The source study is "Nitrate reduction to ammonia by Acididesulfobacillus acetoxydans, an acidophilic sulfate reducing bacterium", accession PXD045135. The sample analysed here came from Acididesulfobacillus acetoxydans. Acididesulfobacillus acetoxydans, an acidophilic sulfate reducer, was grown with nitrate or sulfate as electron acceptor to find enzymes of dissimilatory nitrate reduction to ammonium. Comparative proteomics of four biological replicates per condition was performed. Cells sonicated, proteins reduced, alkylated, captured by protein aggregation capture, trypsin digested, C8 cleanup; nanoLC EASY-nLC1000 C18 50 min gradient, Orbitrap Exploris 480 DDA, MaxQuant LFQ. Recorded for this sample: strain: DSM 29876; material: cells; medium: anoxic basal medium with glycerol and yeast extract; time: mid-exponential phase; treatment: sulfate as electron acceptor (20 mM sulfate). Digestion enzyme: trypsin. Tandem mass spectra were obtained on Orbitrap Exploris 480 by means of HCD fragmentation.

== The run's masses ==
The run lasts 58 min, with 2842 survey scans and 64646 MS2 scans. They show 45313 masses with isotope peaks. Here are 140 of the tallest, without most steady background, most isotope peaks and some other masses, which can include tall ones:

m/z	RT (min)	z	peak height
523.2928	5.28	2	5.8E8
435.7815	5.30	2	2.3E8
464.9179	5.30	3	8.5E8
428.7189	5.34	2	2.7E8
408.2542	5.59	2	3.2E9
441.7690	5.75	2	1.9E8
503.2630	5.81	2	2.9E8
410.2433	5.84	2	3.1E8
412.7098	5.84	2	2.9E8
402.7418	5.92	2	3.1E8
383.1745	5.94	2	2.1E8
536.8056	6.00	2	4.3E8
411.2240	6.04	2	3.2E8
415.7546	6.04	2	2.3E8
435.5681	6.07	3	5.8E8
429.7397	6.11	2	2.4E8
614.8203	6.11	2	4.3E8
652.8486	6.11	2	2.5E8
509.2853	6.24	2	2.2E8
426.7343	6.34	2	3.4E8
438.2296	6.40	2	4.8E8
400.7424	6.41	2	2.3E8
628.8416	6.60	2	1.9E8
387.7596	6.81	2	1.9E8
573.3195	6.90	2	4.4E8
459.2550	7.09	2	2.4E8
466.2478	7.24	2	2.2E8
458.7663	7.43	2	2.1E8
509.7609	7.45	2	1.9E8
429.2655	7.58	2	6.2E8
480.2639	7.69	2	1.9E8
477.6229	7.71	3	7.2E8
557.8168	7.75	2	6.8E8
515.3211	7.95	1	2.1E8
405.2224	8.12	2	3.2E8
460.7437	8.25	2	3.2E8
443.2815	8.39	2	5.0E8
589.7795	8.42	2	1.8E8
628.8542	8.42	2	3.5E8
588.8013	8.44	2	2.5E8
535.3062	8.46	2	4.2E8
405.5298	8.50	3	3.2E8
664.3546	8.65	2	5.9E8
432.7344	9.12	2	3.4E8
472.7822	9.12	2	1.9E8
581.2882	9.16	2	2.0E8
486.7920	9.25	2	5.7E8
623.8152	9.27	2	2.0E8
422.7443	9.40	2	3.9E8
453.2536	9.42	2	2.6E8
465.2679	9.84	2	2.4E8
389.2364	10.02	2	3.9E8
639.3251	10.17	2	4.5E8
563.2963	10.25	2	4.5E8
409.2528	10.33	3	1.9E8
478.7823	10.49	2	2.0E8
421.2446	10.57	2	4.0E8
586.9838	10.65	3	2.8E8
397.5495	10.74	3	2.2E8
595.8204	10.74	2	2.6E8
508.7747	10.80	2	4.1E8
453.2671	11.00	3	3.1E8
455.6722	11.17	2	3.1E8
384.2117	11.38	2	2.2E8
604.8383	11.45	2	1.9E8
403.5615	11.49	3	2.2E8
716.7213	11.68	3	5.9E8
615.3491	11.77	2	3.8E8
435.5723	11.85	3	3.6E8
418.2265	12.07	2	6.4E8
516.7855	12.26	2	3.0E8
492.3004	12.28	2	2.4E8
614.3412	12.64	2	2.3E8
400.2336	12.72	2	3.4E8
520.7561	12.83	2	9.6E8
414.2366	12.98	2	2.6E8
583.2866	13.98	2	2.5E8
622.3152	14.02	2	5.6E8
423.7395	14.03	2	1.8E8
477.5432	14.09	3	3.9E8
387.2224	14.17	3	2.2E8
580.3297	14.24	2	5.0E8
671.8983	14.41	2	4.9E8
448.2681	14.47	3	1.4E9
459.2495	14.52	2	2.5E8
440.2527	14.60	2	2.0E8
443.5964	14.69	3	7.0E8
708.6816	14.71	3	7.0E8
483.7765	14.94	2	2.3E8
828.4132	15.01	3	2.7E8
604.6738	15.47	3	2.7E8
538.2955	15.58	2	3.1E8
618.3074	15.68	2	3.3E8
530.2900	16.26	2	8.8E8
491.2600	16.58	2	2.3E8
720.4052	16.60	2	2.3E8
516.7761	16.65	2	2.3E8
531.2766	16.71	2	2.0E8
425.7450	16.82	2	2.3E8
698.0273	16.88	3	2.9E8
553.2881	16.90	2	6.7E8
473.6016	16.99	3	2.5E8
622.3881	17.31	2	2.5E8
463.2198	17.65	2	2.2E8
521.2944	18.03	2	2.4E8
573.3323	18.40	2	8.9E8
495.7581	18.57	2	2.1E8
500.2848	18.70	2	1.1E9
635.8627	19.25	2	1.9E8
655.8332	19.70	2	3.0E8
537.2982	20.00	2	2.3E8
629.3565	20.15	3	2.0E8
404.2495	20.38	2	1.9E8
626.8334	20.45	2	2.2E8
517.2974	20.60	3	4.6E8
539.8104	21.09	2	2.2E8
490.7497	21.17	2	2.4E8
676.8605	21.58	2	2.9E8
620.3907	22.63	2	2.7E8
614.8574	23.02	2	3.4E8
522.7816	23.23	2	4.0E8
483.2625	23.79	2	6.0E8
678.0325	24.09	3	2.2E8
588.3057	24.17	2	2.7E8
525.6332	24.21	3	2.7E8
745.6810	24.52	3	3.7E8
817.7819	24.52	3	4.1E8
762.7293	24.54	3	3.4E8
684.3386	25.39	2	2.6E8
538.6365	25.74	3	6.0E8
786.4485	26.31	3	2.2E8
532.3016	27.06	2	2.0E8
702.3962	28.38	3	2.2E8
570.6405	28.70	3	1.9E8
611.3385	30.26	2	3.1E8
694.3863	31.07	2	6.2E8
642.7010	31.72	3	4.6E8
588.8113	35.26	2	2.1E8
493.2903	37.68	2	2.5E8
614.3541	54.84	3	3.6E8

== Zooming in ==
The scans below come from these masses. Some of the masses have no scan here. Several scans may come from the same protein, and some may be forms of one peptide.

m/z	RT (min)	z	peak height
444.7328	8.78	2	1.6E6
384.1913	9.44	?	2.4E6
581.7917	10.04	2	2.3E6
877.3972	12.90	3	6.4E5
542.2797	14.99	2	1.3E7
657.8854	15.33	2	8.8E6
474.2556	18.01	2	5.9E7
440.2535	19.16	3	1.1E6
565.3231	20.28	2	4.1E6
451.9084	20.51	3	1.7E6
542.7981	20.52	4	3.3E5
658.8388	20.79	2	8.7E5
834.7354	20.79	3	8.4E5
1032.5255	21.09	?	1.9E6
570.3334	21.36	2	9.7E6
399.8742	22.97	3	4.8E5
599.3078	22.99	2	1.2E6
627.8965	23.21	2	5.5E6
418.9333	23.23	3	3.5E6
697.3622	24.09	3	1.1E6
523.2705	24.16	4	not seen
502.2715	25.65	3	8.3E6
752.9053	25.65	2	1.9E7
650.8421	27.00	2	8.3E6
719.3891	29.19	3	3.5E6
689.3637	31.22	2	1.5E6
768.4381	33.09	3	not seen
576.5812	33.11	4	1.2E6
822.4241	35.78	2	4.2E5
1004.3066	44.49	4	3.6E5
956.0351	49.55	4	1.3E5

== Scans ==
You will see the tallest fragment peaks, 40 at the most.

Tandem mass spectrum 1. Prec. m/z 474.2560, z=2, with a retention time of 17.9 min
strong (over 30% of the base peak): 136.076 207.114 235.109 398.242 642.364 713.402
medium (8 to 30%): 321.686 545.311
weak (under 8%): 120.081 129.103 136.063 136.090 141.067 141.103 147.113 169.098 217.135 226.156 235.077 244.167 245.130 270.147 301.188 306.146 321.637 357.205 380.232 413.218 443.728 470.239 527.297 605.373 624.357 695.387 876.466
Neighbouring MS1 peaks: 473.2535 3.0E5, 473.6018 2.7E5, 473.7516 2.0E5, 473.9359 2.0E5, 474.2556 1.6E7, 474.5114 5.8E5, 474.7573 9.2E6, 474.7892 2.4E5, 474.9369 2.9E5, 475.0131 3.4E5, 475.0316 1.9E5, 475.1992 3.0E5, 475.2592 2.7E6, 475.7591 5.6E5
Ions assigned:
* 120.081 = immonium F
* 129.103 = y(1)-H2O
* 136.076 = immonium Y
* 141.103 = internal AP-CO
* 147.113 = y(1)
* 169.098 = internal AP
* 207.114 = a(2)
* 217.135 = internal PF-CO
* 226.156 = y(2)-H2O
* 235.109 = b(2)
* 244.167 = y(2)
* 245.130 = internal PF
* 301.188 = y(3)
* 306.146 = b(3)
* 321.686 = y(6) 2+
* 357.205 = y(7) 2+
* 380.232 = y(4)-H2O
* 398.242 = y(4)
* 413.218 = internal APFP
* 545.311 = y(5)
* 642.364 = y(6)
* 713.402 = y(7)
* 876.466 = y(8)
Candidates:
1. AYAPFPGPK (confidence 99%)
Protein: 4Fe-4S ferredoxin, iron-sulphur binding, conserved site (DEACI_1303, A0A8S0X498)

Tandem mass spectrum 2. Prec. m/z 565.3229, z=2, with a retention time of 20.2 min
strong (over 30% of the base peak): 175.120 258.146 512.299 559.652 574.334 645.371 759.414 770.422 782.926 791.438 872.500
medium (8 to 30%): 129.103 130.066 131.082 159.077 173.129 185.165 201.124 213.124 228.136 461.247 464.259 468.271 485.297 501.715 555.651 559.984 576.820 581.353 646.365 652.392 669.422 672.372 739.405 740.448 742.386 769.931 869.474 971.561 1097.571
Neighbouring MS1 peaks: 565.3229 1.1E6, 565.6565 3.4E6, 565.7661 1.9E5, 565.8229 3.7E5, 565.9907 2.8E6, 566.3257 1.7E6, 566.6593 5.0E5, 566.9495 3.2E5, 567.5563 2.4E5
Ions assigned:
* 131.082 = a(2)
* 159.077 = b(2)
* 175.120 = y(1)
* 228.136 = internal LN
* 258.146 = b(3)
* 461.247 = y(4)
* 574.334 = y(5)
* 645.371 = y(6)
* 742.386 = y(7)-NH3
* 759.414 = y(7)
* 872.500 = y(8)
* 971.561 = y(9)
Candidates:
1. SAVLNALNTAR (confidence 99%)
Protein: tRNA N6-adenosine threonylcarbamoyltransferase (tsaD, A0A8S0W2J0)

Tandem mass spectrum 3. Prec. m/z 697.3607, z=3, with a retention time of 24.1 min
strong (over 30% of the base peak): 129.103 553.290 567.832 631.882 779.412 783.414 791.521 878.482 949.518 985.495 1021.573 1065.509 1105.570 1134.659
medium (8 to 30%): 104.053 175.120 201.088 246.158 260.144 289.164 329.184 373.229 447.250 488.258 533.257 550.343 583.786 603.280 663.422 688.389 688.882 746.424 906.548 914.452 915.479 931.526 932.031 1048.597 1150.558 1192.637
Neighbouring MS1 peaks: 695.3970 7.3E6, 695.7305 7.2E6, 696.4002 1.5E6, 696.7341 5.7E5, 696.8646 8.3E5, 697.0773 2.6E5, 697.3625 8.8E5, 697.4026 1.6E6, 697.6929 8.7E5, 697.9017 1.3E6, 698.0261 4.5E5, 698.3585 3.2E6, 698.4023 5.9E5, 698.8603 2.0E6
Ions assigned:
* 104.053 = immonium M
* 175.120 = y(1)
* 289.164 = y(2)
* 447.250 = y(7) 2+
* 533.257 = b(11)-NH3 2+
* 553.290 = y(9) 2+
* 746.424 = y(6)
* 783.414 = b(8)
* 914.452 = b(9)
* 985.495 = b(10)
* 1065.509 = b(11)-NH3
* 1105.570 = y(9)
Candidates:
1. GNRIAVGDMAPDFTLKDNR (confidence 90%)
Protein: Alkyl hydroperoxide reductase subunit C-like protein (DEACI_2632, A0A8S0X5W7)
Likely co-fragmented peptide: MKLDDKLYLVR (2+, m/z 697.40): b(2) 260.144, b(3) 373.229, b(4) 488.258, b(5) 603.280, y(5) 663.422, y(6) 791.521, y(7) 906.548, y(8) 1021.573, y(9) 1134.659

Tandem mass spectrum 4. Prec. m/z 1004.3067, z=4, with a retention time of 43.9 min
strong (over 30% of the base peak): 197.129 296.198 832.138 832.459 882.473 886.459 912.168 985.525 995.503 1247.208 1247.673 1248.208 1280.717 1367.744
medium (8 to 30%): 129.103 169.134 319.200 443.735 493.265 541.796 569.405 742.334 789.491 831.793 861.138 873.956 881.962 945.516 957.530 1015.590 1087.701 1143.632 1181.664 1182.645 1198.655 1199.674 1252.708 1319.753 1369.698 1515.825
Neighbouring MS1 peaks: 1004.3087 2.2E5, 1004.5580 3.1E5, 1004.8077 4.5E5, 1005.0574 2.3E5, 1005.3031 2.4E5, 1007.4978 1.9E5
Ions assigned:
* 129.103 = y(1)-H2O
* 169.134 = internal VP-CO
* 197.129 = internal VP
* 296.198 = internal VPV
* 443.735 = b(9) 2+
* 493.265 = b(10) 2+
* 541.796 = b(11) 2+
* 569.405 = y(5)
* 789.491 = y(7)
* 831.793 = y(24) 3+
* 886.459 = b(9)
* 912.168 = y(27) 3+
* 957.530 = a(10)
* 985.525 = b(10)
* 1087.701 = y(10)
* 1181.664 = b(12)
* 1198.655 = y(23) 2+
* 1247.208 = y(24) 2+
* 1280.717 = b(13)
* 1367.744 = y(27) 2+
Candidates:
1. ARQSMIAAGVPVVPGSPGPVDDLAQAEEIAGKIGYPVLIK (confidence 90%)
Protein: Biotin carboxylase (DEACI_2501, A0A8S0WZR5)

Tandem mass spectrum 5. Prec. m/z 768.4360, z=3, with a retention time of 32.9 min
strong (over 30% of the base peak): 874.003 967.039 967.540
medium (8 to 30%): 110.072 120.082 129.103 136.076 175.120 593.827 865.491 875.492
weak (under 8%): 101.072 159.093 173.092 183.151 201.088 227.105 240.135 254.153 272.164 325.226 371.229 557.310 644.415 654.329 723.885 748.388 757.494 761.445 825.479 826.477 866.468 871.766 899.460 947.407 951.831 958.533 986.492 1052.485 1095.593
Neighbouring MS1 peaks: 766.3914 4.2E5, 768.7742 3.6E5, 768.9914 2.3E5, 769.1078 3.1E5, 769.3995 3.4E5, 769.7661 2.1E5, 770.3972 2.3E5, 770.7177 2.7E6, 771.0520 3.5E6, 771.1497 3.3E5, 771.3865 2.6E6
Ions assigned:
* 120.082 = immonium F
* 159.093 = immonium W
* 173.092 = internal AT
* 175.120 = y(1)
* 227.105 = internal PE
* 254.153 = b(3)-H2O
* 272.164 = b(3)
* 371.229 = b(4)
* 557.310 = b(5)
* 825.479 = y(14) 2+
* 865.491 = y(15)-NH3 2+
* 874.003 = y(15) 2+
* 958.533 = y(16)-NH3 2+
* 967.039 = y(16) 2+
* 967.540 = y(16) 2+ isotope
* 1095.593 = y(19) 2+
Candidates:
1. LGTVWPEFTNTVLATKLTRR (confidence 90%)
Protein: 4Fe-4S ferredoxin, iron-sulphur binding, conserved site (DEACI_1303, A0A8S0X498)

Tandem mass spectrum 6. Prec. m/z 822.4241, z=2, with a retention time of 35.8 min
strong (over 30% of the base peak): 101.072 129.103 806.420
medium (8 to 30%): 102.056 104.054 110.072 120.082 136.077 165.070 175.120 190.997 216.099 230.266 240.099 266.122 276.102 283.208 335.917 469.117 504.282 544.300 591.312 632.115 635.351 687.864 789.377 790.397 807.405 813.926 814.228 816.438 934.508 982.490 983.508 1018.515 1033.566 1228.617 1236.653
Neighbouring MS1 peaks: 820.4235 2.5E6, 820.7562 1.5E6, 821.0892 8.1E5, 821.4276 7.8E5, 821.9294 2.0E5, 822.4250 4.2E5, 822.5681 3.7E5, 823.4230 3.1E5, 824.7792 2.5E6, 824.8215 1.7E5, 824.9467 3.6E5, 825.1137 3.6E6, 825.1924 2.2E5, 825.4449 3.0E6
Ions assigned: -
Candidates: not identified

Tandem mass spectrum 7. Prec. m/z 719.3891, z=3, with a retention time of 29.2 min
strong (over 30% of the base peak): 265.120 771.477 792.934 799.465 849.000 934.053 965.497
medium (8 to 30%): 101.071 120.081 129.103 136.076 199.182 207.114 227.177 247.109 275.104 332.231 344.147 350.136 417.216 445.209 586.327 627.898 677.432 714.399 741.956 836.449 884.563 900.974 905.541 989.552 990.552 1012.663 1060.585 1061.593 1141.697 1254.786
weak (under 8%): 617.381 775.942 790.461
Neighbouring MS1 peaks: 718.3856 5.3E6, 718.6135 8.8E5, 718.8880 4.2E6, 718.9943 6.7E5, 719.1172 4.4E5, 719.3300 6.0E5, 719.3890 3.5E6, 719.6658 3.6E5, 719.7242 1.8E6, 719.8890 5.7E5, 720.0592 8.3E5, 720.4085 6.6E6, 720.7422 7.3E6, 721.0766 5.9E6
Ions assigned:
* 199.182 = a(2)
* 227.177 = b(2)
* 792.934 = y(15) 2+
* 836.449 = y(16) 2+
* 900.974 = y(17) 2+
* 965.497 = y(18) 2+
Candidates:
1. LLEESPSSAITPELRLGMGR (confidence 60%)
2. something else (confidence 40%)
Protein: Biotin carboxylase (DEACI_2501, A0A8S0WZR5), if the peptide is right

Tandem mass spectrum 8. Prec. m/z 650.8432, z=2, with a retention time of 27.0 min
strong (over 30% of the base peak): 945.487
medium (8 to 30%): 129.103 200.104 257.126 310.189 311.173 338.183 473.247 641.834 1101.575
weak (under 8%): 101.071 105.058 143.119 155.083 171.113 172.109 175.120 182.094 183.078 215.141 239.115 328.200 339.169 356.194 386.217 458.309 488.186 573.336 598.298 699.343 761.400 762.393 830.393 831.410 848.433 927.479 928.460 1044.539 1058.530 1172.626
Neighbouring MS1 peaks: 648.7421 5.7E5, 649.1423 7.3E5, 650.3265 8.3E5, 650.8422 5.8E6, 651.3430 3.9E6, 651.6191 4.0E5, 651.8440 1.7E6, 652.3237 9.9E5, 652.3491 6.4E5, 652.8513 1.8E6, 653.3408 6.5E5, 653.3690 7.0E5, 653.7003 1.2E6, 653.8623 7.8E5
Ions assigned:
* 101.071 = a(1)
* 143.119 = internal LG-CO
* 171.113 = internal LG
* 172.109 = a(2)
* 175.120 = y(1)
* 182.094 = b(2)-H2O
* 183.078 = b(2)-NH3
* 200.104 = b(2)
* 239.115 = b(3)-H2O
* 257.126 = b(3)
* 328.200 = y(3)-NH3
* 338.183 = b(4)-H2O
* 339.169 = b(4)-NH3
* 356.194 = b(4)
* 458.309 = y(4)
* 473.247 = y(9) 2+
* 488.186 = internal PSGMD
* 573.336 = y(5)
* 641.834 = precursor-H2O 2+
* 761.400 = y(7)
* 831.410 = y(8)-NH3
* 848.433 = y(8)
* 927.479 = y(9)-H2O
* 928.460 = y(9)-NH3
* 945.487 = y(9)
* 1101.575 = y(11)
Candidates:
1. QAGVPSGMDLLGR (confidence 99%)
Protein: Histidine--tRNA ligase (hisS, A0A8S0WYW9)

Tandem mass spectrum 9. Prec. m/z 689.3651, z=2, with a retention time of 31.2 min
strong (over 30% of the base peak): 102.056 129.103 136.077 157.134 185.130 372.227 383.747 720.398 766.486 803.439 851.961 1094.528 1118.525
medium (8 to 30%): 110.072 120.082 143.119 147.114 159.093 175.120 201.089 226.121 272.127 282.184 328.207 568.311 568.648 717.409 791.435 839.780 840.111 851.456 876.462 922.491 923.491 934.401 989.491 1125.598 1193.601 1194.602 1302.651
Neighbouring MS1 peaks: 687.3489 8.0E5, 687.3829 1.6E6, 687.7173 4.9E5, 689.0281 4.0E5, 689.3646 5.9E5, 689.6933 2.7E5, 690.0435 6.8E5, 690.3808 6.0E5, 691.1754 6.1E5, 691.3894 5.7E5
Ions assigned:
* 120.082 = immonium F
* 129.103 = y(1)-H2O
* 147.114 = y(1)
* 157.134 = a(2)
* 185.130 = b(2)
* 272.127 = internal VGD
* 720.398 = y(6)
* 791.435 = y(7)
* 1094.528 = y(10)
* 1118.525 = b(11)
* 1193.601 = y(11)
* 1194.602 = y(11) isotope
Candidates:
1. IAVGDMAPDFTLK (confidence 99%)
Protein: Alkyl hydroperoxide reductase subunit C-like protein (DEACI_2632, A0A8S0X5W7)

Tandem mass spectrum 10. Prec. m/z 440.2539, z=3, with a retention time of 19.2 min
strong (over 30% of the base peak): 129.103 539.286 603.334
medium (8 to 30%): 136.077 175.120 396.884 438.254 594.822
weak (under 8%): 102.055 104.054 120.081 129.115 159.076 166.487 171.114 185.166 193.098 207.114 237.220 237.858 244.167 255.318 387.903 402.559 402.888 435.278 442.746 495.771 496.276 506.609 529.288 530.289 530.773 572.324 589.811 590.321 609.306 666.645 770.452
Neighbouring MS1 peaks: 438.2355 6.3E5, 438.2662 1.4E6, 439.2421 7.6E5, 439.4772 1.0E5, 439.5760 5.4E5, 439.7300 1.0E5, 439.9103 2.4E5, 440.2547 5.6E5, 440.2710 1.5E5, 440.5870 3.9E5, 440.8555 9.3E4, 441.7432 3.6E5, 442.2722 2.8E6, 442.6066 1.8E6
Ions assigned:
* 120.081 = immonium F
* 129.115 = immonium R
* 175.120 = y(1)
* 402.559 = y(9) 3+
* 435.278 = y(3)
* 438.254 = y(6) 2+
* 442.746 = b(7) 2+
* 495.771 = y(7) 2+
* 530.289 = y(8)-H2O 2+
* 530.773 = y(8)-NH3 2+
* 539.286 = y(8) 2+
* 572.324 = y(4)
* 594.822 = y(9)-NH3 2+
* 603.334 = y(9) 2+
Candidates:
1. LKSDRFHFLR (confidence 99%)
Protein: Multi-copper enzyme maturation ABC-type transport system permease component-like protein (DEACI_2041, A0A8S0XYJ0)

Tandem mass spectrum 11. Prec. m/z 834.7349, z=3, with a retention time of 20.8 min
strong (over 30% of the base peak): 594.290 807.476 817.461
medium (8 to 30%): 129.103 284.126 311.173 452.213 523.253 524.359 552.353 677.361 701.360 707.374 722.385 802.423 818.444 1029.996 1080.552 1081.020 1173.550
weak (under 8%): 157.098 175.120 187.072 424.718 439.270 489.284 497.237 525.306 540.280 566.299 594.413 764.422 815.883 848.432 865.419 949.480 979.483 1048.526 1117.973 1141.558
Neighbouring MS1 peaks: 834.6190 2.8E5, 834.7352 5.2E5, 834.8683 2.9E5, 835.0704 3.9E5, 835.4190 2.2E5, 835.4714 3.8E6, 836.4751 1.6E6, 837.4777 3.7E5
Ions assigned:
* 129.103 = a(2)
* 157.098 = b(2)
* 175.120 = y(1)
* 424.718 = y(7) 2+
* 489.284 = y(4)
* 701.360 = y(6)
* 815.883 = y(13) 2+
* 848.432 = y(7)
* 865.419 = y(14) 2+
* 949.480 = y(8)
* 979.483 = y(16) 2+
* 1029.996 = y(17) 2+
* 1141.558 = y(20)-CH4SO 2+
* 1173.550 = y(20) 2+
Candidates:
1. GVGETTDIVNKEM[Oxidation]YTFPDKADR (confidence 90%)
Protein: Histidine--tRNA ligase (hisS, A0A8S0WYW9)

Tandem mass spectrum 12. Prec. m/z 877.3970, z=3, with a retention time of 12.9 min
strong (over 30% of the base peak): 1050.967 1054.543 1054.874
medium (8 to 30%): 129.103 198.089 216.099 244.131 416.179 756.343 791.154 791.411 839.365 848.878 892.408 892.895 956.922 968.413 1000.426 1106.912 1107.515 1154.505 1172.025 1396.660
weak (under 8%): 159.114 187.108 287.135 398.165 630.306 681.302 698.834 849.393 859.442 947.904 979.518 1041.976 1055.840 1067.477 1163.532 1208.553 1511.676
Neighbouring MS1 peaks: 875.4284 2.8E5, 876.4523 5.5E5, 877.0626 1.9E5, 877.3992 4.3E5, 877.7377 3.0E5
Ions assigned:
* 159.114 = internal SV-CO
* 187.108 = internal SV
* 198.089 = b(3)-H2O
* 216.099 = b(3)
* 287.135 = b(4)
* 398.165 = b(5)-H2O
* 416.179 = b(5)
* 630.306 = b(7)
* 681.302 = y(7)
* 698.834 = y(15) 2+
* 756.343 = y(16) 2+
* 839.365 = y(9)
* 848.878 = y(18) 2+
* 892.408 = y(19) 2+
* 947.904 = y(20)-H2O 2+
* 956.922 = y(20) 2+
* 968.413 = y(10)
* 1000.426 = y(21) 2+
* 1050.967 = y(22) 2+
* 1067.477 = y(11)
* 1107.515 = y(23) 2+
* 1154.505 = y(12)
* 1172.025 = y(24) 2+
* 1396.660 = y(15)
* 1511.676 = y(16)
Candidates:
1. GSAAELTSESGQN[Deamidated]GGKSVEGTGSSSMGR picked at isotope +1 (confidence 90%)
Protein: 4Fe-4S ferredoxin, iron-sulphur binding, conserved site (DEACI_1303, A0A8S0X498)

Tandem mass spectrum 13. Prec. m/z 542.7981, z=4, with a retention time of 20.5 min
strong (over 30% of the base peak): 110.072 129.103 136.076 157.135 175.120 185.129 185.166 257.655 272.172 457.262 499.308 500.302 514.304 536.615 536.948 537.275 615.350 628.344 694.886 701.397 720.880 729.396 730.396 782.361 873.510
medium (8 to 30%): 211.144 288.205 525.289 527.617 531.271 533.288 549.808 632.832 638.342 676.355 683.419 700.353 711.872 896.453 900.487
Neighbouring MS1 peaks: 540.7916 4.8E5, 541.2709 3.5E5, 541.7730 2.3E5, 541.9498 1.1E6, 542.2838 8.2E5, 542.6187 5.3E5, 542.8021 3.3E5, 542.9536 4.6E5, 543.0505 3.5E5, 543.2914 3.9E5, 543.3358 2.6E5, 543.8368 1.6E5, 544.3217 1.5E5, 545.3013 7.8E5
Ions assigned:
* 175.120 = y(1)
* 257.655 = y(4) 2+
* 288.205 = y(2)
* 514.304 = y(4)
* 615.350 = y(5)
* 676.355 = b(12)-H2O 2+
* 711.872 = b(13)-H2O 2+
* 720.880 = b(13) 2+
Candidates:
1. RNQKLLEESPSSAITPELR (confidence 90%)
Protein: Biotin carboxylase (DEACI_2501, A0A8S0WZR5)

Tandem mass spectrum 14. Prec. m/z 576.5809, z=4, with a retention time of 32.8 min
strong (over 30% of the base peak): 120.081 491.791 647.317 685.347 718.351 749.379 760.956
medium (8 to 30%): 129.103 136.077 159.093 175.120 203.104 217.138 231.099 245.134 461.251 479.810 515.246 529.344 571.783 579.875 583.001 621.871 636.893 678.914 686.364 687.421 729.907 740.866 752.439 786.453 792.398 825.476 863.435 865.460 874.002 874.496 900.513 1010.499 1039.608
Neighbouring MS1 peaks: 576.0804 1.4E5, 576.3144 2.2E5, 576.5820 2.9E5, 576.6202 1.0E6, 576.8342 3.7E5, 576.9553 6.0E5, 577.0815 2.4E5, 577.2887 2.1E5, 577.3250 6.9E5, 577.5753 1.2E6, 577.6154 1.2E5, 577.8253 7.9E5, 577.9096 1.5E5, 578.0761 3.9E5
Same neutral mass as scan 5, in a different charge state and at about the same time. Shared peaks include scan 5's y(1), y(14) 2+ and y(15) 2+.
Ions assigned:
* 120.081 = immonium F
* 159.093 = immonium W
* 175.120 = y(1)
* 479.810 = y(8) 2+
* 529.344 = y(9) 2+
* 579.875 = y(10) 2+
* 583.001 = y(15) 3+
* 636.893 = y(11) 2+
* 678.914 = y(12)-NH3 2+
* 687.421 = y(12) 2+
* 752.439 = y(13)-NH3 2+
* 760.956 = y(13) 2+
* 825.476 = y(14) 2+
* 874.002 = y(15) 2+
* 874.496 = y(15) 2+ isotope
Candidates:
1. LGTVWPEFTNTVLATKLTRR (confidence 90%)
Protein: 4Fe-4S ferredoxin, iron-sulphur binding, conserved site (DEACI_1303, A0A8S0X498)

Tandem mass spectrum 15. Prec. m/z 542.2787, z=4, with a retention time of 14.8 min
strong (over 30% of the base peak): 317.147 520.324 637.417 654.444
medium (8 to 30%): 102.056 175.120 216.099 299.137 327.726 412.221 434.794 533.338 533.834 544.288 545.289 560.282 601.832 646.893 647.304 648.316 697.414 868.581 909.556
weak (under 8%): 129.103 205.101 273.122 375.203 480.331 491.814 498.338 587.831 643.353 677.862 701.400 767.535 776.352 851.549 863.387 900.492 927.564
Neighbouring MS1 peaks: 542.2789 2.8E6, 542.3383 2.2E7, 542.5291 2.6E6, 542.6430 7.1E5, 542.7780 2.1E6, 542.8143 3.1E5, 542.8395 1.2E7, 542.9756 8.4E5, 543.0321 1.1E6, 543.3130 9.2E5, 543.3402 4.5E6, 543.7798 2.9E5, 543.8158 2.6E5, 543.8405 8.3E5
Ions assigned:
* 102.056 = immonium E
* 129.103 = y(1)-H2O
* 375.203 = y(4)
* 545.289 = b(10) 2+
* 560.282 = y(6)
* 601.832 = b(11) 2+
* 643.353 = b(12)-H2O 2+
* 647.304 = y(7)
* 776.352 = y(8)
* 863.387 = y(9)
Candidates:
1. FRLEKGSAAELTSESGQNGGK (confidence 90%)
Protein: 4Fe-4S ferredoxin, iron-sulphur binding, conserved site (DEACI_1303, A0A8S0X498)

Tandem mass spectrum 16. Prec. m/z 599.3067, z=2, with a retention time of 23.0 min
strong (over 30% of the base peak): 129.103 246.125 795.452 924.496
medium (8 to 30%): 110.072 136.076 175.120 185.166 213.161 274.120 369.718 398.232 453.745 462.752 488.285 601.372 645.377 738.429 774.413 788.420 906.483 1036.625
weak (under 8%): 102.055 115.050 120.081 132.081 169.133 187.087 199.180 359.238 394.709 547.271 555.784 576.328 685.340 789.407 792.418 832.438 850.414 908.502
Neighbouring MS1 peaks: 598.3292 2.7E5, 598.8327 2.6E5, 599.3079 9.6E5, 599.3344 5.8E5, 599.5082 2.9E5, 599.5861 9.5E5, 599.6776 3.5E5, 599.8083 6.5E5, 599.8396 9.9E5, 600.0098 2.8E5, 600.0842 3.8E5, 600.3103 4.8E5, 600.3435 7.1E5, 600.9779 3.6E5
Ions assigned:
* 102.055 = immonium E
* 110.072 = immonium H
* 175.120 = y(1)
* 246.125 = a(2)
* 274.120 = b(2)
* 359.238 = y(3)
* 369.718 = y(6) 2+
* 398.232 = y(7) 2+
* 453.745 = y(8)-H2O 2+
* 462.752 = y(8) 2+
* 488.285 = y(4)
* 601.372 = y(5)
* 738.429 = y(6)
* 795.452 = y(7)
* 906.483 = y(8)-H2O
* 924.496 = y(8)
Candidates:
1. SWEGHLEALR (confidence 99%)
Protein: Phosphoprotein phosphatase (DEACI_0836, A0A8S0Y458)

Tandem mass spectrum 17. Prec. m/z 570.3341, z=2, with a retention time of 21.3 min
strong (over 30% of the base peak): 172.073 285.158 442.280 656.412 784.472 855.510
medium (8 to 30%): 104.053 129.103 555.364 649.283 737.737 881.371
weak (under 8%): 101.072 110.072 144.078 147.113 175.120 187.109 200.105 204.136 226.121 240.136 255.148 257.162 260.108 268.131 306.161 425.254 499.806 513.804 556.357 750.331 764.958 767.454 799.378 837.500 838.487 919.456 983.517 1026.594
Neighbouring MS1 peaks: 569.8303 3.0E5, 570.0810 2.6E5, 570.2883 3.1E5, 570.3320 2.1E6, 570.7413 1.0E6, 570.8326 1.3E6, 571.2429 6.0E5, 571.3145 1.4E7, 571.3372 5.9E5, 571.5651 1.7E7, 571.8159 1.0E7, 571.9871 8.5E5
Ions assigned:
* 101.072 = immonium Q
* 144.078 = a(2)
* 172.073 = b(2)
* 175.120 = y(1)
* 200.105 = internal AQ
* 257.162 = a(3)
* 268.131 = b(3)-NH3
* 285.158 = b(3)
* 425.254 = y(4)-NH3
* 442.280 = y(4)
* 555.364 = y(5)
* 656.412 = y(6)
* 784.472 = y(7)
* 837.500 = y(8)-H2O
* 838.487 = y(8)-NH3
* 855.510 = y(8)
Candidates:
1. NGIAQTIPLGR (confidence 99%)
Protein: 3-oxoacyl-[acyl-carrier-protein] reductase (DEACI_0864, A0A8S0Y015)

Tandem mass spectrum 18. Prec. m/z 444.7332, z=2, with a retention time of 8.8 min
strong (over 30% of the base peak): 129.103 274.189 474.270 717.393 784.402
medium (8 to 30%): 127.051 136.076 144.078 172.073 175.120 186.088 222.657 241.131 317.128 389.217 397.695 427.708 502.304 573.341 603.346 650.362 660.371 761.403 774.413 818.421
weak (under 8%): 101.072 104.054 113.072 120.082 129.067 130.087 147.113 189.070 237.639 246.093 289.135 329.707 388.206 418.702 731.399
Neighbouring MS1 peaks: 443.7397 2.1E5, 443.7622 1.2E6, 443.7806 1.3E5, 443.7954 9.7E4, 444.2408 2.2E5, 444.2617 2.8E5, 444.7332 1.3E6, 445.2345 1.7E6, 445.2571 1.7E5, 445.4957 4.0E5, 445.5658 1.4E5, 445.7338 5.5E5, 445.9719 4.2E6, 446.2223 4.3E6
Ions assigned:
* 144.078 = a(2)
* 172.073 = b(2)
* 175.120 = y(1)
* 274.189 = y(2)
* 389.217 = y(3)
* 502.304 = y(4)
* 603.346 = y(5)
* 660.371 = y(6)
* 717.393 = y(7)
* 774.413 = y(8)
Candidates:
1. NGGGTLDVR (confidence 99%)
Protein: HTH-type transcriptional regulatory protein TyrR (DEACI_2476, A0A8S0Y3K2)
Likely co-fragmented peptide: AGGMVPTTR (2+, m/z 445.23): b(2) 129.067, b(3) 186.088, b(4) 317.128, y(4) 474.270, y(5) 573.341, y(7) 761.403, y(8) 818.421

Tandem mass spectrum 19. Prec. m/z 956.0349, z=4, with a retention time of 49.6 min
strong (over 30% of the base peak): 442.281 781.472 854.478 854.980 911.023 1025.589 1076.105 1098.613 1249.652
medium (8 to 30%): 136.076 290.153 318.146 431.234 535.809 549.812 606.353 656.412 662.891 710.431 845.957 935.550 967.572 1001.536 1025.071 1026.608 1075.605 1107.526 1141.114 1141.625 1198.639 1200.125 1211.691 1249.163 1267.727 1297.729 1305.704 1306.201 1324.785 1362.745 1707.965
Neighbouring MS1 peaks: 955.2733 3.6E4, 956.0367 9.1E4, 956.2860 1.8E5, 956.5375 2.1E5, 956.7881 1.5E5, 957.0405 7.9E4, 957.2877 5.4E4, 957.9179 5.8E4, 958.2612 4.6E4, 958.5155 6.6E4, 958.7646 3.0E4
Ions assigned:
* 136.076 = immonium Y
* 318.146 = internal PGY
* 431.234 = internal PGYI
* 442.281 = y(4)
* 549.812 = b(11) 2+
* 606.353 = b(12) 2+
* 656.412 = y(6)
* 662.891 = b(13) 2+
* 710.431 = b(7)
* 781.472 = b(8)
* 845.957 = y(16)-NH3 2+
* 854.478 = y(16) 2+
* 854.980 = y(16) 2+ isotope
* 911.023 = y(17) 2+
* 935.550 = b(10)
* 967.572 = y(18) 2+
* 1025.071 = y(19) 2+
* 1075.605 = y(20) 2+
* 1076.105 = y(20) 2+ isotope
* 1098.613 = b(11)
* 1141.114 = y(21) 2+
* 1141.625 = y(21) 2+ isotope
* 1198.639 = y(22) 2+
* 1211.691 = b(12)
* 1249.163 = y(23) 2+
* 1305.704 = y(24) 2+
* 1306.201 = y(24) 2+ isotope
* 1324.785 = b(13)
* 1707.965 = y(16)
Candidates:
1. GIRVNAVAPGYILTDMTDILPDEVKNGIAQTIPLGR (confidence 90%)
Protein: 3-oxoacyl-[acyl-carrier-protein] reductase (DEACI_0864, A0A8S0Y015)

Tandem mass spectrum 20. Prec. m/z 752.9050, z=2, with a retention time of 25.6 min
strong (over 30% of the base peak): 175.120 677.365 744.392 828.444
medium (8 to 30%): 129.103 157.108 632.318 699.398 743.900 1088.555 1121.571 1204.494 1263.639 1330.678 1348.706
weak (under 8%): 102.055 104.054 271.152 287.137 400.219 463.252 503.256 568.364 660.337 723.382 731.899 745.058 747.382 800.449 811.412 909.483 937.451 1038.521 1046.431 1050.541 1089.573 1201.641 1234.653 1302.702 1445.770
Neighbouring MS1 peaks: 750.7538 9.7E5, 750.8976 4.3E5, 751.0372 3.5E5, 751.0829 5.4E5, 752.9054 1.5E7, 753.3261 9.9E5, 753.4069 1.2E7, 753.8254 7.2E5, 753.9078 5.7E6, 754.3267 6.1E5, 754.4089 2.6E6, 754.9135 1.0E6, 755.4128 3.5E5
Ions assigned:
* 102.055 = immonium E
* 104.054 = immonium M
* 157.108 = y(1)-H2O
* 175.120 = y(1)
* 271.152 = b(2)
* 287.137 = y(2)-NH3
* 400.219 = y(3)-NH3
* 463.252 = b(8) 2+
* 568.364 = b(5)
* 660.337 = y(5)-NH3
* 677.365 = y(5)
* 699.398 = b(6)
* 743.900 = precursor-H2O 2+
* 744.392 = precursor-NH3 2+
* 800.449 = a(7)
* 811.412 = b(7)-NH3
* 828.444 = b(7)
* 937.451 = y(7)
* 1050.541 = y(8)
* 1088.555 = b(9)
* 1121.571 = y(9)
* 1201.641 = b(10)
* 1234.653 = y(10)
* 1330.678 = b(11)
* 1348.706 = y(11)
Candidates:
1. RNLALMEPYLER (confidence 99%)
Protein: 4Fe-4S ferredoxin, iron-sulphur binding, conserved site (DEACI_1303, A0A8S0X498)

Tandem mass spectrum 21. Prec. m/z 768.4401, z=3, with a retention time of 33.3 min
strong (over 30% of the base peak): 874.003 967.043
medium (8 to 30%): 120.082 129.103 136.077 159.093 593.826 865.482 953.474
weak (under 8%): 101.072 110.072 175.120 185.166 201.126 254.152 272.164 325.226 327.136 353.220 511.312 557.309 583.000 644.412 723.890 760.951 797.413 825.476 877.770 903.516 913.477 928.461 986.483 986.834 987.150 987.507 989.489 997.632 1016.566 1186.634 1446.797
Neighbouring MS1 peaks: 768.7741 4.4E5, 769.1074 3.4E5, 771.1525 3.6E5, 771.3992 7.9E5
Same neutral mass as scan 14, at another charge. Shared peaks include scan 14's y(1), y(13) 2+, y(14) 2+ and y(15) 2+.
Ions assigned:
* 120.082 = immonium F
* 159.093 = immonium W
* 175.120 = y(1)
* 201.126 = internal TV
* 254.152 = b(3)-H2O
* 272.164 = b(3)
* 353.220 = b(4)-H2O
* 557.309 = b(5)
* 760.951 = y(13) 2+
* 825.476 = y(14) 2+
* 865.482 = y(15)-NH3 2+
* 874.003 = y(15) 2+
* 967.043 = y(16) 2+
* 1016.566 = y(17) 2+
Candidates:
1. LGTVWPEFTNTVLATKLTRR (confidence 90%)
Protein: 4Fe-4S ferredoxin, iron-sulphur binding, conserved site (DEACI_1303, A0A8S0X498)

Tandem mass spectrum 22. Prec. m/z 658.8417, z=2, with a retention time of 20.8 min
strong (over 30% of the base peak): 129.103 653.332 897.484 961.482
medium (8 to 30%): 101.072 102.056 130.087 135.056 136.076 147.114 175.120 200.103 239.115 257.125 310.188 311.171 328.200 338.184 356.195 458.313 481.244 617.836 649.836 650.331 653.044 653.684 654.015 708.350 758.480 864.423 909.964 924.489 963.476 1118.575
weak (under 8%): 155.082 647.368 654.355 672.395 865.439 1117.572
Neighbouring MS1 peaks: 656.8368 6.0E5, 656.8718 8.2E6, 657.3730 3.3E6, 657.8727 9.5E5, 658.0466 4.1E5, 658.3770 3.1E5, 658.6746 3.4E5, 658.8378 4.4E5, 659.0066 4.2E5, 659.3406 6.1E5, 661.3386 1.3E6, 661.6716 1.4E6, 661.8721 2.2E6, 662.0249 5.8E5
Against scan 8, the neutral mass is about 16.00 Da heavier. Recurring here: that scan's b(2), b(3), b(4), y(1) and y(4). Shifted by that mass, divided by the ion's charge: that scan's y(8) to 864.423, y(9) to 961.482, y(9) 2+ to 481.244, y(11) to 1117.572.
Ions assigned:
* 101.072 = a(1)
* 175.120 = y(1)
* 200.103 = b(2)
* 239.115 = b(3)-H2O
* 257.125 = b(3)
* 328.200 = y(3)-NH3
* 338.184 = b(4)-H2O
* 356.195 = b(4)
* 458.313 = y(4)
* 481.244 = y(9) 2+
* 649.836 = precursor-H2O 2+
* 650.331 = precursor-NH3 2+
* 864.423 = y(8)
* 897.484 = y(9)-CH4SO
* 961.482 = y(9)
* 1117.572 = y(11)
* 1118.575 = y(11) isotope
Candidates:
1. QAGVPSGM[Oxidation]DLLGR (confidence 99%)
Protein: Histidine--tRNA ligase (hisS, A0A8S0WYW9)

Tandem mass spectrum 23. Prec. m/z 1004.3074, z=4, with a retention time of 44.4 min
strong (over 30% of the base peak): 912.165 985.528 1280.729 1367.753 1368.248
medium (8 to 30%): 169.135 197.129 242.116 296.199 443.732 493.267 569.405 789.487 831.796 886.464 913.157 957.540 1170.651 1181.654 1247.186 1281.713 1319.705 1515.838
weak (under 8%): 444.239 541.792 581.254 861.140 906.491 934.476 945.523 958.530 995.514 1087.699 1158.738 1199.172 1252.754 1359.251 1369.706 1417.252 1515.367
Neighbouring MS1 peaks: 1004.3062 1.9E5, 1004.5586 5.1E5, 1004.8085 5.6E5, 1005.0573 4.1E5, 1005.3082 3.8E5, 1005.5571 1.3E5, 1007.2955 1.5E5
The same precursor as scan 4. The peaks in common include scan 4's b(13), y(5), y(7), y(10), y(24) 2+, y(24) 3+, y(27) 2+ and y(27) 3+.
Ions assigned:
* 169.135 = internal VP-CO
* 197.129 = internal VP
* 242.116 = internal PGS
* 296.199 = internal VPV
* 443.732 = b(9) 2+
* 493.267 = b(10) 2+
* 541.792 = b(11) 2+
* 569.405 = y(5)
* 789.487 = y(7)
* 831.796 = y(24) 3+
* 886.464 = b(9)
* 912.165 = y(27) 3+
* 957.540 = a(10)
* 985.528 = b(10)
* 1087.699 = y(10)
* 1158.738 = y(11)
* 1181.654 = b(12)
* 1247.186 = y(24) 2+
* 1280.729 = b(13)
* 1281.713 = y(25)-H2O 2+
* 1367.753 = y(27) 2+
* 1368.248 = y(27) 2+ isotope
* 1417.252 = y(28) 2+
Candidates:
1. ARQSMIAAGVPVVPGSPGPVDDLAQAEEIAGKIGYPVLIK (confidence 90%)
Protein: Biotin carboxylase (DEACI_2501, A0A8S0WZR5)

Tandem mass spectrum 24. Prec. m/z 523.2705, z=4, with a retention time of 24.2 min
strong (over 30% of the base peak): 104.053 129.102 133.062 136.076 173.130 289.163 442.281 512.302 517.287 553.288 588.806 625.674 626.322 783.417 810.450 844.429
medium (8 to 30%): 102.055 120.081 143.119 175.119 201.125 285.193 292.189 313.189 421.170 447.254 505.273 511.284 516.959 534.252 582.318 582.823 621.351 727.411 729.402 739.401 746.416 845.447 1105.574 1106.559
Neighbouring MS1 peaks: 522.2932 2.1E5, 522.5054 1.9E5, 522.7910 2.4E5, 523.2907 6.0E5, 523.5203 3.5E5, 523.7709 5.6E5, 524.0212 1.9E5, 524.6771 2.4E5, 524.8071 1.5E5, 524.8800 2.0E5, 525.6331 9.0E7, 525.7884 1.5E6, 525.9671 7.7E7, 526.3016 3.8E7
The same neutral mass as scan 3, at another charge and at about the same time. Shared peaks include scan 3's b(8), y(1), y(2), y(6), y(7) 2+, y(9) and y(9) 2+.
Ions assigned:
* 104.053 = immonium M
* 120.081 = immonium F
* 175.119 = y(1)
* 289.163 = y(2)
* 447.254 = y(7) 2+
* 512.302 = b(5)
* 553.288 = y(9) 2+
* 588.806 = y(10) 2+
* 729.402 = y(6)-NH3
* 746.416 = y(6)
* 783.417 = b(8)
* 1105.574 = y(9)
Candidates:
1. GNRIAVGDMAPDFTLKDNR (confidence 90%)
Protein: Alkyl hydroperoxide reductase subunit C-like protein (DEACI_2632, A0A8S0X5W7)

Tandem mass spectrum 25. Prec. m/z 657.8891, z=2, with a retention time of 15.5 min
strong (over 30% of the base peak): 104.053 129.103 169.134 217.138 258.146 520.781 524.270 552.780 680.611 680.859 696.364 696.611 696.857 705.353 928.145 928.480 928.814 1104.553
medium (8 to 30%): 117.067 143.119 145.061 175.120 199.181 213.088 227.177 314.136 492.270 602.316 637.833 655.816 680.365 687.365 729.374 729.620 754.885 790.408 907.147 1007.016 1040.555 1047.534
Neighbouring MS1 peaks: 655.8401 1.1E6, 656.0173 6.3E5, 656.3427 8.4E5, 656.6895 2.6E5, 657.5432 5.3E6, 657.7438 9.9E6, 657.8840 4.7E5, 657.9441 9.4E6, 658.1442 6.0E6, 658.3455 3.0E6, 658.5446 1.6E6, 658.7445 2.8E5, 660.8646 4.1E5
Ions assigned: -
Candidates: no peptide assigned

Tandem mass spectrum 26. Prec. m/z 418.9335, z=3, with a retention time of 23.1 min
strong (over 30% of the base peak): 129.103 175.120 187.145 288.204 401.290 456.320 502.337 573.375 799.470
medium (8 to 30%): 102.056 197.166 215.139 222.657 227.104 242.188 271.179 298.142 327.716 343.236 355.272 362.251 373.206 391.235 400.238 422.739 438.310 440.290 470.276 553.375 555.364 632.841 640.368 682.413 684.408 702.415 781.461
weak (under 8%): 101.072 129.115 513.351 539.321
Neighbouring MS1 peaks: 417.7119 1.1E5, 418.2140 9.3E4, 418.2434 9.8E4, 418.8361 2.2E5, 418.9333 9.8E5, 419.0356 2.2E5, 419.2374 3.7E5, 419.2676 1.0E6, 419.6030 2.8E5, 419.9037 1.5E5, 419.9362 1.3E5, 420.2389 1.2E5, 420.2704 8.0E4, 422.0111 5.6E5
Ions assigned:
* 102.056 = immonium E
* 129.115 = immonium R
* 175.120 = y(1)
* 187.145 = a(2)
* 215.139 = b(2)
* 227.104 = internal PE
* 242.188 = internal LK
* 271.179 = y(2)-NH3
* 288.204 = y(2)
* 298.142 = internal PEA
* 343.236 = b(3)
* 355.272 = internal LKI
* 391.235 = y(7)-H2O 2+
* 400.238 = y(7) 2+
* 401.290 = y(3)
* 438.310 = b(4)-H2O
* 456.320 = b(4)
* 502.337 = y(4)
* 553.375 = b(5)
* 555.364 = y(5)-H2O
* 573.375 = y(5)
* 682.413 = b(6)
* 684.408 = y(6)-H2O
* 702.415 = y(6)
* 781.461 = y(7)-H2O
* 799.470 = y(7)
Candidates:
1. TLKIPEATIIR (confidence 99%)
Protein: Redox-sensing transcriptional repressor Rex (rex, A0A8S0WKK6)

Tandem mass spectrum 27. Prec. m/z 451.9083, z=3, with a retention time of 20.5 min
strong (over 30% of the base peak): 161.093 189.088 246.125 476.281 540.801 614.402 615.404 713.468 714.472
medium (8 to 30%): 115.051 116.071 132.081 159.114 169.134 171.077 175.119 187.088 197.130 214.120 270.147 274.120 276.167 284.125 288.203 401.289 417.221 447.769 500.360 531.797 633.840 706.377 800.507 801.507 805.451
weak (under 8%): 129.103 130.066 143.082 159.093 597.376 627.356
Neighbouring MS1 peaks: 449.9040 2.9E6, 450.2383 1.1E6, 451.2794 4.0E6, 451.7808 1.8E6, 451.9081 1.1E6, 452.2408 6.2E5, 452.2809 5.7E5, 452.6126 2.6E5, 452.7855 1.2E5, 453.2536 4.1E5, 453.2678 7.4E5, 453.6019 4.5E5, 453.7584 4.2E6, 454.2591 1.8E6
Relative to scan 16, this peptide measures about 156.10 Da heavier. Shared peaks include that scan's b(2) and y(1). Moved by the same mass, divided by the ion's charge: scan 16's y(6) 2+ to 447.769 (y(7) 2+ here), y(7) 2+ to 476.281 (y(8) 2+ here), y(8) 2+ to 540.801 (y(9) 2+ here).
Ions assigned:
* 159.093 = immonium W
* 175.119 = y(1)
* 246.125 = a(2)
* 274.120 = b(2)
* 447.769 = y(7) 2+
* 476.281 = y(8) 2+
* 531.797 = y(9)-H2O 2+
* 540.801 = y(9) 2+
* 627.356 = y(5)-NH3
* 633.840 = y(10) 2+
Candidates:
1. SWEGHLEALRR (confidence 99%)
Protein: Phosphoprotein phosphatase (DEACI_0836, A0A8S0Y458)
Likely co-fragmented peptide: TSVNVLLR (2+, m/z 451.28): b(2) 189.088, y(2) 288.203, y(3) 401.289, y(4) 500.360, y(5) 614.402, y(6) 713.468, y(7) 800.507

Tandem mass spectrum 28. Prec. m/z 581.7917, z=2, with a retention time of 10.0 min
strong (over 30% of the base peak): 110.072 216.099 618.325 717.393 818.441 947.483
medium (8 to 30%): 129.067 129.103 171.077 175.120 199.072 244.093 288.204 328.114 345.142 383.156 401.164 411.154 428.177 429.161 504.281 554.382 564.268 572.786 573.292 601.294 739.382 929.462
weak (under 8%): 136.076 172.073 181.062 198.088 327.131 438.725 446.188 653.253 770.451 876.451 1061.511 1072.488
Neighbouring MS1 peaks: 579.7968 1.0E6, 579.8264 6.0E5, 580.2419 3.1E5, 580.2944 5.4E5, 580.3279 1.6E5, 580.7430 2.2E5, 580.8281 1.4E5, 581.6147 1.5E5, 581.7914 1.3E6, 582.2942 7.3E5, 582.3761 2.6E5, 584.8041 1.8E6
Ions assigned:
* 175.120 = y(1)
* 198.088 = b(2)-H2O
* 199.072 = b(2)-NH3
* 216.099 = b(2)
* 244.093 = internal NE
* 288.204 = y(2)
* 327.131 = b(3)-H2O
* 328.114 = b(3)-NH3
* 345.142 = b(3)
* 428.177 = b(4)-H2O
* 429.161 = b(4)-NH3
* 446.188 = b(4)
* 504.281 = y(4)
* 572.786 = precursor-H2O 2+
* 573.292 = precursor-H2O 2+ isotope
* 601.294 = y(5)-NH3
* 618.325 = y(5)
* 717.393 = y(6)
* 818.441 = y(7)
* 947.483 = y(8)
Candidates:
1. TNETVNSELR (confidence 99%)
Protein: Binding-protein-dependent transport system inner membrane component (DEACI_2837, A0A8S0WPU0)

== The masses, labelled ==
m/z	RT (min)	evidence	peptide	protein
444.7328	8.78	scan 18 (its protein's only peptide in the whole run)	NGGGTLDVR	HTH-type transcriptional regulatory protein TyrR (A0A8S0Y3K2) (rests on one peptide)
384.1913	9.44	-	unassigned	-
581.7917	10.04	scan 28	TNETVNSELR	Binding-protein-dependent transport system inner membrane component (A0A8S0WPU0)
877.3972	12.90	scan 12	GSAAELTSESGQN[Deamidated]GGKSVEGTGSSSMGR picked at isotope +1	4Fe-4S ferredoxin, iron-sulphur binding, conserved site (A0A8S0X498)
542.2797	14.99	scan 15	FRLEKGSAAELTSESGQNGGK	4Fe-4S ferredoxin, iron-sulphur binding, conserved site (A0A8S0X498)
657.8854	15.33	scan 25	unassigned	-
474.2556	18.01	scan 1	AYAPFPGPK	4Fe-4S ferredoxin, iron-sulphur binding, conserved site (A0A8S0X498)
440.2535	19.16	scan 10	LKSDRFHFLR	Multi-copper enzyme maturation ABC-type transport system permease component-like protein (A0A8S0XYJ0)
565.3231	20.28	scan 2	SAVLNALNTAR	tsaD
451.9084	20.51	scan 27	SWEGHLEALRR	Phosphoprotein phosphatase (A0A8S0Y458)
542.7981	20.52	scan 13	RNQKLLEESPSSAITPELR	Biotin carboxylase (A0A8S0WZR5)
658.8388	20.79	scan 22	QAGVPSGM[Oxidation]DLLGR	hisS
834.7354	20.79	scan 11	GVGETTDIVNKEM[Oxidation]YTFPDKADR	hisS
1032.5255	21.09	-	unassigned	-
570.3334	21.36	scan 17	NGIAQTIPLGR	3-oxoacyl-[acyl-carrier-protein] reductase (A0A8S0Y015)
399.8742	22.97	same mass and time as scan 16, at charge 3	SWEGHLEALR	Phosphoprotein phosphatase (A0A8S0Y458)
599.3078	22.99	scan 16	SWEGHLEALR	Phosphoprotein phosphatase (A0A8S0Y458)
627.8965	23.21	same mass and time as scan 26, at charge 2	TLKIPEATIIR	rex
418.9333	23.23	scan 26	TLKIPEATIIR	rex
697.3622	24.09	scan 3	GNRIAVGDMAPDFTLKDNR	Alkyl hydroperoxide reductase subunit C-like protein (A0A8S0X5W7)
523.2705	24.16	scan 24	GNRIAVGDMAPDFTLKDNR	Alkyl hydroperoxide reductase subunit C-like protein (A0A8S0X5W7)
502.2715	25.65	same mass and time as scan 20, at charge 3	RNLALMEPYLER	4Fe-4S ferredoxin, iron-sulphur binding, conserved site (A0A8S0X498)
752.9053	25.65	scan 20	RNLALMEPYLER	4Fe-4S ferredoxin, iron-sulphur binding, conserved site (A0A8S0X498)
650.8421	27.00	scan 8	QAGVPSGMDLLGR	hisS
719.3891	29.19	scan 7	LLEESPSSAITPELRLGMGR (uncertain)	Biotin carboxylase (A0A8S0WZR5), if the peptide is right
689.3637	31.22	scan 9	IAVGDMAPDFTLK	Alkyl hydroperoxide reductase subunit C-like protein (A0A8S0X5W7)
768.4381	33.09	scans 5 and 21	LGTVWPEFTNTVLATKLTRR	4Fe-4S ferredoxin, iron-sulphur binding, conserved site (A0A8S0X498)
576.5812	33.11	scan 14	LGTVWPEFTNTVLATKLTRR	4Fe-4S ferredoxin, iron-sulphur binding, conserved site (A0A8S0X498)
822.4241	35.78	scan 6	unassigned	-
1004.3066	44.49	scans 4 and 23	ARQSMIAAGVPVVPGSPGPVDDLAQAEEIAGKIGYPVLIK	Biotin carboxylase (A0A8S0WZR5)
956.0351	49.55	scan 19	GIRVNAVAPGYILTDMTDILPDEVKNGIAQTIPLGR	3-oxoacyl-[acyl-carrier-protein] reductase (A0A8S0Y015)

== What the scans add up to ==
- Scans 1, 5, 12, 14, 15, 20 and 21: 5 peptides of 4Fe-4S ferredoxin, iron-sulphur binding, conserved site (DEACI_1303, A0A8S0X498). These scans cover residues 55-63, 142-161, 182-214 and 288-299 of its 472 residues.
- Scans 3, 9 and 24: 2 peptides of Alkyl hydroperoxide reductase subunit C-like protein (DEACI_2632, A0A8S0X5W7). These scans cover residues 2-20 of its 154 residues.
- Scans 4, 13 and 23: 2 peptides of Biotin carboxylase (DEACI_2501, A0A8S0WZR5). These scans cover residues 119-158 and 234-252 of its 448 residues. Scan 7 may belong here too.
- Scans 8, 11 and 22: 2 peptides of Histidine--tRNA ligase (hisS, A0A8S0WYW9). These scans cover residues 53-74 and 351-363 of its 425 residues.
- Scans 16 and 27: 2 peptides of Phosphoprotein phosphatase (DEACI_0836, A0A8S0Y458). These scans cover residues 210-220 of its 239 residues.
- Scans 17 and 19: 2 peptides of 3-oxoacyl-[acyl-carrier-protein] reductase (DEACI_0864, A0A8S0Y015). These scans cover residues 177-212 of its 247 residues.